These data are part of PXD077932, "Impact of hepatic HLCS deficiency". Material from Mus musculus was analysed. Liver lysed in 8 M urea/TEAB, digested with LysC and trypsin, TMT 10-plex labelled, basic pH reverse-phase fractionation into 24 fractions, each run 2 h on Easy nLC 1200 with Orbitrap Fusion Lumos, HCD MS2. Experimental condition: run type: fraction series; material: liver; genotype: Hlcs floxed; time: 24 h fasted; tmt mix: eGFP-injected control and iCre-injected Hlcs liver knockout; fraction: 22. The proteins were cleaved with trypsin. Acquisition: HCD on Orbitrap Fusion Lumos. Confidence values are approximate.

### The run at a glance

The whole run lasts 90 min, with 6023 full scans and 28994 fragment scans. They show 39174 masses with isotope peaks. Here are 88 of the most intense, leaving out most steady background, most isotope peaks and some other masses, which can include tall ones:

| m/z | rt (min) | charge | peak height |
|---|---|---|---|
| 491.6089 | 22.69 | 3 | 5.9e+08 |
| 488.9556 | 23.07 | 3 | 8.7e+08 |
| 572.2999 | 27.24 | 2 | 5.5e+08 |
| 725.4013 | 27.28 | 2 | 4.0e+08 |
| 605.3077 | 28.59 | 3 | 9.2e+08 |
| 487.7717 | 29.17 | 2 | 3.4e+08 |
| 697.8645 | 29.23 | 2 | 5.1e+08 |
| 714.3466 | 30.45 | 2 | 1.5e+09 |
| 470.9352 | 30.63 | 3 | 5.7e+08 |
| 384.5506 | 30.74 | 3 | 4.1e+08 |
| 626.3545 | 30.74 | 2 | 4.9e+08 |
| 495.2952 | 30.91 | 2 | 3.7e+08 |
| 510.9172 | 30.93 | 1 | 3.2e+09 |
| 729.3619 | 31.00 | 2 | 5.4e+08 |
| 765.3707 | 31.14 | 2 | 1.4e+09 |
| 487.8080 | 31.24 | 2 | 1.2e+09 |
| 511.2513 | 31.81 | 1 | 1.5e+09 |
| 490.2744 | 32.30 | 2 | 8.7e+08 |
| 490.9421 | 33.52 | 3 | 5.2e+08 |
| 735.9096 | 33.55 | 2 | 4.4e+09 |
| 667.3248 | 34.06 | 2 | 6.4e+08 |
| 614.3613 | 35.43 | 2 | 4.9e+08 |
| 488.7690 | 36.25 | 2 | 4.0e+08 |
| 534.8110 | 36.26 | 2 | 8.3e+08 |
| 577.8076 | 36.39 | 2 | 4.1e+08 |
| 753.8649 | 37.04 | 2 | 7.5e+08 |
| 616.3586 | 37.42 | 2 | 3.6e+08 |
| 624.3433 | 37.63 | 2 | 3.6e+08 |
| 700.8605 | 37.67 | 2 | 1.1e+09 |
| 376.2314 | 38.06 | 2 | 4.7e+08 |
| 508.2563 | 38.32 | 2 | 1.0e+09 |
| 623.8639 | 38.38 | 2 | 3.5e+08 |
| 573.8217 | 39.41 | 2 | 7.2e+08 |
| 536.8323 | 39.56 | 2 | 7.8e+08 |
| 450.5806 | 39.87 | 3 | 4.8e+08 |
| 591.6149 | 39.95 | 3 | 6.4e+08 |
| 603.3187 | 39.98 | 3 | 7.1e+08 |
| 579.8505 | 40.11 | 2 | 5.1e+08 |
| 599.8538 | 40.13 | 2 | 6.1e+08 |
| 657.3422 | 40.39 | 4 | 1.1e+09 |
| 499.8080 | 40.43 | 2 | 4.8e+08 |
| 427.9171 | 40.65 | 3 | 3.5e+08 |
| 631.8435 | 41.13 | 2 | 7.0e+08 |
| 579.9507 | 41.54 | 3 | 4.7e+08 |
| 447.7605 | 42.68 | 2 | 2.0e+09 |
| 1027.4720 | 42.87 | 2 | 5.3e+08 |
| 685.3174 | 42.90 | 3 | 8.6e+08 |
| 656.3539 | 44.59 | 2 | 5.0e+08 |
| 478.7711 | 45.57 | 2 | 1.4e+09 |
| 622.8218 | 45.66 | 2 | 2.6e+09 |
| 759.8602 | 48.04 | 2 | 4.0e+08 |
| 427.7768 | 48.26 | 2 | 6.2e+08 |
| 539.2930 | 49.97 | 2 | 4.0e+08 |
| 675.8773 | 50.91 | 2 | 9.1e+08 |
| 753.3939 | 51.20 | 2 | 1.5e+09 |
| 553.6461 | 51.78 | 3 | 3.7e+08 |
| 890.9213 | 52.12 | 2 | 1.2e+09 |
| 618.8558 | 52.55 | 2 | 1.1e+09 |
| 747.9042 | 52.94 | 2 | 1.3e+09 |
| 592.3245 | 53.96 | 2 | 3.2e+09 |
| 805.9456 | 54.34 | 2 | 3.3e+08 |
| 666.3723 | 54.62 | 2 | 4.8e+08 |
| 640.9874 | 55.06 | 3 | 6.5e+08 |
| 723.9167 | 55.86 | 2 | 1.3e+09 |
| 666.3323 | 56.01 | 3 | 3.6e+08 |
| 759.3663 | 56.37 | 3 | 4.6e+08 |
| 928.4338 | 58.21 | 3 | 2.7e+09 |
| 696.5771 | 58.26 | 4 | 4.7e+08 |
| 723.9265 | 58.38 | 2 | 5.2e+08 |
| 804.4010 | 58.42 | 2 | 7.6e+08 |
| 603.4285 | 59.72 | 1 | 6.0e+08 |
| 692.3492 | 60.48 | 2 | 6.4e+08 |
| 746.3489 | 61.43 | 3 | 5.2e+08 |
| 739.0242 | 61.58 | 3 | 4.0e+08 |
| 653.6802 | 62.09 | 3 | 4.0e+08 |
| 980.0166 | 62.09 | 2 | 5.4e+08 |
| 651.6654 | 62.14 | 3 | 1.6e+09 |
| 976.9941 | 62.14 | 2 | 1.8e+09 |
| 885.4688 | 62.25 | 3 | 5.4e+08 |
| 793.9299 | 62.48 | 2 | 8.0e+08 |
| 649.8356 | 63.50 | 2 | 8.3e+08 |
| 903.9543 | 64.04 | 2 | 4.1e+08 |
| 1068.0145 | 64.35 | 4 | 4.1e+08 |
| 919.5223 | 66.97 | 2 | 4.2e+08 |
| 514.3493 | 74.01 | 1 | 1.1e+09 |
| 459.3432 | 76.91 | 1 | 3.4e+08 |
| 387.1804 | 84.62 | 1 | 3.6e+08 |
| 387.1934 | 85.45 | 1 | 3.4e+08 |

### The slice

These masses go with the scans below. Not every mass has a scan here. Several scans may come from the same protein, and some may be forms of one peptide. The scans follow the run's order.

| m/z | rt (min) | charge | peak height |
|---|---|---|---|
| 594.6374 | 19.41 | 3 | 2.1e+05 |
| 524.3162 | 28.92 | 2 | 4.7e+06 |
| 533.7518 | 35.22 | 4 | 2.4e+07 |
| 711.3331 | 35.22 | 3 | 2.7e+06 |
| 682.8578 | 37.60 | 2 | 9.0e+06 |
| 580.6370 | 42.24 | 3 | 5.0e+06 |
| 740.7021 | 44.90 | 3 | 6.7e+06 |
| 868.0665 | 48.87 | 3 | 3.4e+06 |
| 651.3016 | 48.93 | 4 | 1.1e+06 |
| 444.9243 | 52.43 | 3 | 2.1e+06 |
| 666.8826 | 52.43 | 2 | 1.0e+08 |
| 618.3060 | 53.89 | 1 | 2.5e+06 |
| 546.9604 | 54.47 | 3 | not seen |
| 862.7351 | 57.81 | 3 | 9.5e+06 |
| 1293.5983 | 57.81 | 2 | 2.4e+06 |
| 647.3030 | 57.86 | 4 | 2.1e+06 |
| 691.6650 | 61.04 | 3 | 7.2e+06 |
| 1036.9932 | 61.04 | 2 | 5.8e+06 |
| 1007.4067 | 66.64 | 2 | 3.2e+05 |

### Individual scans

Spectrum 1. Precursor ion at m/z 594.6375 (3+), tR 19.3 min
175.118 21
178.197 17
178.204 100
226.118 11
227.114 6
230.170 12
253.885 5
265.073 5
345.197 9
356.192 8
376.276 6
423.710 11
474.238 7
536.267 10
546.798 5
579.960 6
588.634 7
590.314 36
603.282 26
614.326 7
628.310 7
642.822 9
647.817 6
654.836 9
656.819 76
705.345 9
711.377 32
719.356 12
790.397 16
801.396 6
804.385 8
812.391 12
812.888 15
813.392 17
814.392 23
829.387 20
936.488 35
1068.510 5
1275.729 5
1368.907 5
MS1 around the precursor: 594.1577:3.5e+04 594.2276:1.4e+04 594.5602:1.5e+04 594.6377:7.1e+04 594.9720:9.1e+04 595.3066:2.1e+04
What each peak is:
| m/z | ion |
|---|---|
| 175.118 | y1 |
| 614.326 | y6 |
| 711.377 | y7 |
| 356.192 | y7++ |
| 936.488 | y9 |
| 546.798 | y10++ |
| 590.314 | y11++ |
| 654.836 | y12++ |
| 719.356 | y13++ |
| 345.197 | b1 |
| 474.238 | b2 |
| 603.282 | b3 |
| 423.710 | b5++ |
| 536.267 | b7++ |
| 628.310 | b9++ |
| 656.819 | b10++ |
| 705.345 | b11++ |
| 829.387 | b5-NH3 |
| 647.817 | b10-H2O++ |
| 588.634 | prec-H2O+++ |
| 226.118 | int PQ |
| 230.170 | whole tag |
Best candidate: (tmt)-DEESRPQPSGPPTR, probability 99%

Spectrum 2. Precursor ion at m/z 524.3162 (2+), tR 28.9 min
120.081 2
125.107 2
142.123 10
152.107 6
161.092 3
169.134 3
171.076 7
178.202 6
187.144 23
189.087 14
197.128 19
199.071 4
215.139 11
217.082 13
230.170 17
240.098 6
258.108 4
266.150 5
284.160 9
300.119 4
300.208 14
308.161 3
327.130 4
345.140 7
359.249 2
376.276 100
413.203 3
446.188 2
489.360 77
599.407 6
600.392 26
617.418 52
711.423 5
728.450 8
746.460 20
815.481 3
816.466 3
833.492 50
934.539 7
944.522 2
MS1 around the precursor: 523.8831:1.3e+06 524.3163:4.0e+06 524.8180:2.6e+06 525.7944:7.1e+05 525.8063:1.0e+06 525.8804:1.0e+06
What each peak is:
| m/z | ion |
|---|---|
| 376.276 | y1 |
| 489.360 | y2 |
| 617.418 | y3 |
| 746.460 | y4 |
| 833.492 | y5 |
| 934.539 | y6 |
| 215.139 | b2 |
| 359.249 | y1-NH3 |
| 599.407 | y3-H2O |
| 600.392 | y3-NH3 |
| 728.450 | y4-H2O |
| 815.481 | y5-H2O |
| 816.466 | y5-NH3 |
| 197.128 | b2-H2O |
| 284.160 | b3-H2O |
| 413.203 | b4-H2O |
| 187.144 | a2 |
| 161.092 | int TS-CO |
| 171.076 | int TS-H2O |
| 189.087 | int TS |
| 199.071 | int SE-H2O |
| 217.082 | int SE |
| 240.098 | int EQ-H2O |
| 258.108 | int EQ |
| 327.130 | int SEQ-H2O |
| 345.140 | int SEQ |
| 446.188 | int TSEQ |
| 230.170 | whole tag |
Best candidate: LTSEQLK(tmt), probability 99%

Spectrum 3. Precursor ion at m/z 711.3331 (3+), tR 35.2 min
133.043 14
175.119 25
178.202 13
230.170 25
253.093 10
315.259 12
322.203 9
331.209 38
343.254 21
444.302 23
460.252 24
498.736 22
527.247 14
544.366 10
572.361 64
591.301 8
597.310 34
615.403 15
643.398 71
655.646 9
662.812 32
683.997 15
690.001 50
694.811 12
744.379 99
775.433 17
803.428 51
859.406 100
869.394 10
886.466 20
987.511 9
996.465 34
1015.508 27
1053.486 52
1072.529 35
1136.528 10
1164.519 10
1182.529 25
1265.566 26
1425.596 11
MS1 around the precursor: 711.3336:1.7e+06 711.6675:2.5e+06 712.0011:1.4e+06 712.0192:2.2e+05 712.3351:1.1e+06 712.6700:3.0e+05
What each peak is:
| m/z | ion |
|---|---|
| 175.119 | y1 |
| 331.209 | y3 |
| 460.252 | y4 |
| 597.310 | y5 |
| 744.379 | y6 |
| 859.406 | y7 |
| 996.465 | y8 |
| 498.736 | y8++ |
| 1053.486 | y9 |
| 527.247 | y9++ |
| 1182.529 | y10 |
| 343.254 | b1 |
| 444.302 | b2 |
| 572.361 | b3 |
| 643.398 | b4 |
| 803.428 | b5 |
| 1136.528 | b8 |
| 694.811 | b10++ |
| 1164.519 | y10-H2O |
| 1265.566 | y11-CH4SO |
| 1425.596 | y12-CH4SO |
| 886.466 | b6-CH4SO |
| 1015.508 | b7-CH4SO |
| 1072.529 | b8-CH4SO |
| 315.259 | a1 |
| 544.366 | a3 |
| 615.403 | a4 |
| 775.433 | a5 |
| 690.001 | prec-CH4SO+++ |
| 253.093 | int HD |
| 133.043 | immonium C(cam) |
| 230.170 | whole tag |
Best candidate: (tmt)-ITQAC(cam)M(ox)EGHDFHEGVR, probability 99%

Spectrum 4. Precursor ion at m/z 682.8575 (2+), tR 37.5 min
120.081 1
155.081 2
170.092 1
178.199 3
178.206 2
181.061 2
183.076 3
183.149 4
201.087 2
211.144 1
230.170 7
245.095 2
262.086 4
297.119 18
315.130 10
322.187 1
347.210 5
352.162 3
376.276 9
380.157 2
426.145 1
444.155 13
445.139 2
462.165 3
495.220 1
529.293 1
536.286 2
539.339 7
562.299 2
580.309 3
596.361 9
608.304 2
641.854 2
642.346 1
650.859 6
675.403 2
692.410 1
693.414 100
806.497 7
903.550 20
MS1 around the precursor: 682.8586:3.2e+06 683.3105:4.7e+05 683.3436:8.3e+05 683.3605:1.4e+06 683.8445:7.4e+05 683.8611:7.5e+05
What each peak is:
| m/z | ion |
|---|---|
| 376.276 | y1 |
| 539.339 | y2 |
| 596.361 | y3 |
| 693.414 | y4 |
| 806.497 | y5 |
| 903.550 | y6 |
| 201.087 | b2 |
| 315.130 | b3 |
| 462.165 | b4 |
| 675.403 | y4-H2O |
| 183.076 | b2-H2O |
| 297.119 | b3-H2O |
| 444.155 | b4-H2O |
| 445.139 | b4-NH3 |
| 495.220 | b5-CH4SO |
| 608.304 | b6-CH4SO |
| 650.859 | prec-CH4SO++ |
| 155.081 | int PG |
| 183.149 | int PL-CO |
| 211.144 | int PL |
| 245.095 | int M(ox)P |
| 262.086 | int NM(ox) |
| 230.170 | whole tag |
Best candidate: EANM(ox)PLPGYK(tmt), probability 99%

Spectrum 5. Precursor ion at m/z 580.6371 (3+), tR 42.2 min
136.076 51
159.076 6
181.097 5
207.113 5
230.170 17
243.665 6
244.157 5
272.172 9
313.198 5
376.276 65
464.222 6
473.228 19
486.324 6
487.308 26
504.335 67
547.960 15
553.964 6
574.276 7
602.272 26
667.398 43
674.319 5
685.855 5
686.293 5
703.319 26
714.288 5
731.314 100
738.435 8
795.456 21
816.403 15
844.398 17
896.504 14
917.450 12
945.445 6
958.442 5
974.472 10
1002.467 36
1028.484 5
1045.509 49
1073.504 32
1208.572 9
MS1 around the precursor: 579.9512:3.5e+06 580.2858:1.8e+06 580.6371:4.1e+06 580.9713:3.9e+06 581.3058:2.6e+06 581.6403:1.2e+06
What each peak is:
| m/z | ion |
|---|---|
| 376.276 | y1 |
| 504.335 | y2 |
| 667.398 | y3 |
| 738.435 | y4 |
| 795.456 | y5 |
| 896.504 | y6 |
| 313.198 | b3 |
| 473.228 | b4 |
| 602.272 | b5 |
| 731.314 | b6 |
| 844.398 | b7 |
| 945.445 | b8 |
| 1002.467 | b9 |
| 1073.504 | b10 |
| 486.324 | y2-H2O |
| 487.308 | y2-NH3 |
| 244.157 | y2-NH3++ |
| 714.288 | b6-NH3 |
| 464.222 | b8-H2O++ |
| 574.276 | a5 |
| 703.319 | a6 |
| 816.403 | a7 |
| 917.450 | a8 |
| 974.472 | a9 |
| 1045.509 | a10 |
| 159.076 | int TG |
| 136.076 | immonium Y |
| 230.170 | whole tag |
Best candidate: RGVC(cam)EEITGAYQK(tmt), probability 99%

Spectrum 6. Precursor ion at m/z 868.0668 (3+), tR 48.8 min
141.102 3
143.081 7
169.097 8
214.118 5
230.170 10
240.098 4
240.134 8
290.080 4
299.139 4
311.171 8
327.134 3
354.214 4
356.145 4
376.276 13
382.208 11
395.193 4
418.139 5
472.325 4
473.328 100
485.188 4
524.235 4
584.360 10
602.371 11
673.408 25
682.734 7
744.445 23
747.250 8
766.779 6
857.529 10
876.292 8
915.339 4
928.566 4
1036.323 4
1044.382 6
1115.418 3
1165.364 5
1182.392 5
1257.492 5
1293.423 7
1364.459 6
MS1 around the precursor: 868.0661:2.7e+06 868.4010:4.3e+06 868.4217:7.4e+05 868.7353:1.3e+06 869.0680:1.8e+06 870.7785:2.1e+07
What each peak is:
| m/z | ion |
|---|---|
| 376.276 | y1 |
| 473.328 | y2 |
| 602.371 | y3 |
| 673.408 | y4 |
| 744.445 | y5 |
| 857.529 | y6 |
| 928.566 | y7 |
| 143.081 | b2 |
| 214.118 | b3 |
| 311.171 | b4 |
| 382.208 | b5 |
| 1257.492 | b12 |
| 584.360 | y3-H2O |
| 354.214 | a5 |
| 141.102 | int AP-CO |
| 169.097 | int AP |
| 240.134 | int AAP |
| 290.080 | int EC(cam) |
| 356.145 | int PEE |
| 395.193 | int PAPE |
| 418.139 | int C(cam)EQ |
| 485.188 | int PEEE |
| 524.235 | int PAPEE |
| 747.250 | int PEEEM(ox)D |
| 230.170 | whole tag |
Best candidate: AAAPAPEEEM(ox)DEC(cam)EQALAAEPK(tmt), probability 95%

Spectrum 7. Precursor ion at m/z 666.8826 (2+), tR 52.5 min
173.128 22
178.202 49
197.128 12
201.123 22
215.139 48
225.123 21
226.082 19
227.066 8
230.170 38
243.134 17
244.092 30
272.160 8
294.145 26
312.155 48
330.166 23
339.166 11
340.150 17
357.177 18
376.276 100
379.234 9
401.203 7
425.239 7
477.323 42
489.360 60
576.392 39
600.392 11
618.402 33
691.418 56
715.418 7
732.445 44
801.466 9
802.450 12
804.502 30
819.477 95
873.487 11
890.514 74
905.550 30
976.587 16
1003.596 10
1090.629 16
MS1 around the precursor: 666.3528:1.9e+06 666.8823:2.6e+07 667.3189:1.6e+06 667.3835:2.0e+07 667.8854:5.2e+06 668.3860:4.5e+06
What each peak is:
| m/z | ion |
|---|---|
| 376.276 | y1 |
| 489.360 | y2 |
| 618.402 | y3 |
| 732.445 | y4 |
| 819.477 | y5 |
| 890.514 | y6 |
| 1003.596 | y7 |
| 1090.629 | y8 |
| 243.134 | b2 |
| 330.166 | b3 |
| 600.392 | y3-H2O |
| 715.418 | y4-NH3 |
| 801.466 | y5-H2O |
| 802.450 | y5-NH3 |
| 873.487 | y6-NH3 |
| 225.123 | b2-H2O |
| 312.155 | b3-H2O |
| 425.239 | b4-H2O |
| 215.139 | a2 |
| 173.128 | int LS-CO |
| 201.123 | int LS |
| 226.082 | int NE-H2O |
| 244.092 | int NE |
| 272.160 | int SLA |
| 339.166 | int NEL-H2O |
| 357.177 | int NEL |
| 230.170 | whole tag |
Best candidate: ELSLASNELK(tmt), probability 99%

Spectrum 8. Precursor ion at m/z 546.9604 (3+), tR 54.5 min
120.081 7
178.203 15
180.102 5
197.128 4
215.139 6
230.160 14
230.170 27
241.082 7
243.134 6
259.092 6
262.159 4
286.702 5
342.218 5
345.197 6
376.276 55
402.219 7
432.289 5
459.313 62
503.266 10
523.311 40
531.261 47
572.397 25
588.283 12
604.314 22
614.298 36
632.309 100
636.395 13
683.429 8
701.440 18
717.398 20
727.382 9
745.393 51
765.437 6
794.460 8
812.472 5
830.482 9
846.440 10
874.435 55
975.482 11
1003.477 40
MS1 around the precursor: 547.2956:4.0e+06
What each peak is:
| m/z | ion |
|---|---|
| 376.276 | y1 |
| 523.311 | y2 |
| 262.159 | y2++ |
| 636.395 | y3 |
| 765.437 | y4 |
| 345.197 | b1 |
| 402.219 | b2 |
| 531.261 | b3 |
| 632.309 | b4 |
| 745.393 | b5 |
| 874.435 | b6 |
| 1003.477 | b7 |
| 459.313 | y2-CH4SO |
| 230.160 | y2-CH4SO++ |
| 572.397 | y3-CH4SO |
| 701.440 | y4-CH4SO |
| 830.482 | y5-CH4SO |
| 614.298 | b4-H2O |
| 727.382 | b5-H2O |
| 503.266 | a3 |
| 604.314 | a4 |
| 717.398 | a5 |
| 846.440 | a6 |
| 975.482 | a7 |
| 197.128 | int TL-H2O |
| 215.139 | int TL |
| 241.082 | int EE-H2O |
| 243.134 | int LE |
| 259.092 | int EE |
| 230.170 | whole tag |
Best candidate: (tmt)-DGETLEELM(ox)K(tmt), probability 99%

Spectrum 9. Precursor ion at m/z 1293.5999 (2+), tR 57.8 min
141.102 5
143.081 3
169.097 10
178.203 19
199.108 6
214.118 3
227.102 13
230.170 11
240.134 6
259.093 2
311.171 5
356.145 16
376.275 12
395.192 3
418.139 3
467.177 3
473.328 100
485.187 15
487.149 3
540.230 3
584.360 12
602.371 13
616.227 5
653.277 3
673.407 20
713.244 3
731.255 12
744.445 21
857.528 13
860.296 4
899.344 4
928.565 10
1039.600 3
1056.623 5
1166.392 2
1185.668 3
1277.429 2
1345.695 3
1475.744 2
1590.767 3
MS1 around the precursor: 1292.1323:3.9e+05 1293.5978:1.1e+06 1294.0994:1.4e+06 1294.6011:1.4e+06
Against scan 6, the neutral mass is about 15.99 Da lighter. The peaks in common include that scan's b4, y1, y2, y3, y4, y5, y6 and y7.
What each peak is:
| m/z | ion |
|---|---|
| 376.275 | y1 |
| 473.328 | y2 |
| 602.371 | y3 |
| 673.407 | y4 |
| 744.445 | y5 |
| 857.528 | y6 |
| 928.565 | y7 |
| 1056.623 | y8 |
| 1185.668 | y9 |
| 1345.695 | y10 |
| 143.081 | b2 |
| 214.118 | b3 |
| 311.171 | b4 |
| 584.360 | y3-H2O |
| 1039.600 | y8-NH3 |
| 141.102 | int AP-CO |
| 169.097 | int AP |
| 199.108 | int PE-CO |
| 227.102 | int PE |
| 240.134 | int AAP |
| 259.093 | int EE |
| 356.145 | int PEE |
| 395.192 | int PAPE |
| 418.139 | int C(cam)EQ |
| 485.187 | int PEEE |
| 616.227 | int PEEEM |
| 653.277 | int PAPEEE |
| 731.255 | int PEEEMD |
| 230.170 | whole tag |
Best candidate: AAAPAPEEEMDEC(cam)EQALAAEPK(tmt), probability 99%

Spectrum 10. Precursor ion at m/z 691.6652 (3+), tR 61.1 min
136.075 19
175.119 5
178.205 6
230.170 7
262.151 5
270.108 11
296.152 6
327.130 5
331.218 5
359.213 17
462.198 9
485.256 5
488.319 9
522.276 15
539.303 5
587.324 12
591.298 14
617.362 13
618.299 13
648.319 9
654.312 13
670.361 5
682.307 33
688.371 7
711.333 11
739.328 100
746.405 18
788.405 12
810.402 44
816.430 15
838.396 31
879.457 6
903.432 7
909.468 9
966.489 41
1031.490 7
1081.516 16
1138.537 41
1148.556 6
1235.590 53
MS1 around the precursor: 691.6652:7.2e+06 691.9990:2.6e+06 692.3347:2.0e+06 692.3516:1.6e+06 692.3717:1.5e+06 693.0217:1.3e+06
What each peak is:
| m/z | ion |
|---|---|
| 262.151 | y2 |
| 488.319 | y4 |
| 617.362 | y5 |
| 746.405 | y6 |
| 909.468 | y7 |
| 966.489 | y8 |
| 1081.516 | y9 |
| 1138.537 | y10 |
| 1235.590 | y11 |
| 618.299 | y11++ |
| 359.213 | b1 |
| 522.276 | b2 |
| 682.307 | b3 |
| 739.328 | b4 |
| 838.396 | b5 |
| 331.218 | a1 |
| 654.312 | a3 |
| 711.333 | a4 |
| 810.402 | a5 |
| 270.108 | int PGD |
| 327.130 | int PGDG |
| 136.075 | immonium Y |
| 230.170 | whole tag |
Best candidate: (tmt)-EYC(cam)GVPGDGYEELIRS, probability 99%
Likely co-fragmented peptide: (tmt)-DIETQVQQDGLWEAGR (3+, m/z 692.02): y1 175.119, b3 587.324, b4 688.371, y7 788.405, b5 816.430, y8 903.432, y9 1031.490

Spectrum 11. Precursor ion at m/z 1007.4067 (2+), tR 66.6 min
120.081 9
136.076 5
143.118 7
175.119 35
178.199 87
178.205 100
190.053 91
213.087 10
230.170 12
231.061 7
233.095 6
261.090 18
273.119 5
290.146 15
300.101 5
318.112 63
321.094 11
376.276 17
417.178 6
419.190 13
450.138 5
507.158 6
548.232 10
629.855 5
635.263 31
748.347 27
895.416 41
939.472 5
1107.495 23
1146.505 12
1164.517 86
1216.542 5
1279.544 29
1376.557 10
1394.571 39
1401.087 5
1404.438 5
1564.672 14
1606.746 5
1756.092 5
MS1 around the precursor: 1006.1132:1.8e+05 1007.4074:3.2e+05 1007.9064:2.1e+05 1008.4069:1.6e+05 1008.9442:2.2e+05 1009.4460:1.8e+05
What each peak is:
| m/z | ion |
|---|---|
| 175.119 | y1 |
| 290.146 | y2 |
| 419.190 | y3 |
| 548.232 | y4 |
| 635.263 | y5 |
| 748.347 | y6 |
| 895.416 | y7 |
| 1107.495 | y9 |
| 1164.517 | y10 |
| 1279.544 | y11 |
| 1394.571 | y12 |
| 1564.672 | y14 |
| 190.053 | b1 |
| 321.094 | b2 |
| 450.138 | b3 |
| 507.158 | b4 |
| 273.119 | y2-NH3 |
| 1146.505 | y10-H2O |
| 1376.557 | y12-H2O |
| 213.087 | int PD |
| 231.061 | int DD |
| 233.095 | int ME-CO |
| 261.090 | int ME |
| 300.101 | int MEG-H2O |
| 318.112 | int MEG |
| 417.178 | int GPDF |
| 120.081 | immonium F |
Best candidate: (ac)-M(ox)MEGLDDGPDFLSEEDR, probability 95%

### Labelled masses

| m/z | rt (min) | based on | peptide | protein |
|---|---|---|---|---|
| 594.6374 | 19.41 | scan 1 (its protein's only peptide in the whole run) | (tmt)-DEESRPQPSGPPTR | Ercc1 (rests on one peptide) |
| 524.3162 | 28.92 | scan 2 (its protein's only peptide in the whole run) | LTSEQLK(tmt) | Lpin1 (or a close relative) (rests on one peptide) |
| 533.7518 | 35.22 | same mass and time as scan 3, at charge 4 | (tmt)-ITQAC(cam)M(ox)EGHDFHEGVR | Hibch |
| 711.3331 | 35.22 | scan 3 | (tmt)-ITQAC(cam)M(ox)EGHDFHEGVR | Hibch |
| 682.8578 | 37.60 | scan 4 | EANM(ox)PLPGYK(tmt) | Pls3 |
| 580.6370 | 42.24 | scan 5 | RGVC(cam)EEITGAYQK(tmt) | Ambp |
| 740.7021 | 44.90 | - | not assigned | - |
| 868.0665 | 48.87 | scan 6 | AAAPAPEEEM(ox)DEC(cam)EQALAAEPK(tmt) | Eef1g |
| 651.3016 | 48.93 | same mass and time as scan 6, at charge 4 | AAAPAPEEEM(ox)DEC(cam)EQALAAEPK(tmt) | Eef1g |
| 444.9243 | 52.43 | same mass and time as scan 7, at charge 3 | ELSLASNELK(tmt) | Rnh1 |
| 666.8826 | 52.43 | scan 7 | ELSLASNELK(tmt) | Rnh1 |
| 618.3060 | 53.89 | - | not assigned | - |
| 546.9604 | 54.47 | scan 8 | (tmt)-DGETLEELM(ox)K(tmt) | Pls3 |
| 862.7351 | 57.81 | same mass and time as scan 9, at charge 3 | AAAPAPEEEMDEC(cam)EQALAAEPK(tmt) | Eef1g |
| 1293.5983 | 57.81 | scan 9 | AAAPAPEEEMDEC(cam)EQALAAEPK(tmt) | Eef1g |
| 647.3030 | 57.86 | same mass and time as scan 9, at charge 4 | AAAPAPEEEMDEC(cam)EQALAAEPK(tmt) | Eef1g |
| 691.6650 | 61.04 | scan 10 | (tmt)-EYC(cam)GVPGDGYEELIRS | Ambp |
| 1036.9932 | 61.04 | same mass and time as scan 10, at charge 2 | (tmt)-EYC(cam)GVPGDGYEELIRS | Ambp |
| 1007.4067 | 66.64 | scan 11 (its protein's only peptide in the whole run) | (ac)-M(ox)MEGLDDGPDFLSEEDR | Snx6 (rests on one peptide) |

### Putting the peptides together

- Scans 4 and 8: 2 peptides of Plastin-3 (Pls3, Q99K51). These scans cover residues 43-52 and 257-266 of its 630 residues.
- Scans 5 and 10: 2 peptides of Protein AMBP (Ambp, Q07456). These scans cover residues 87-99 and 334-349 of its 349 residues.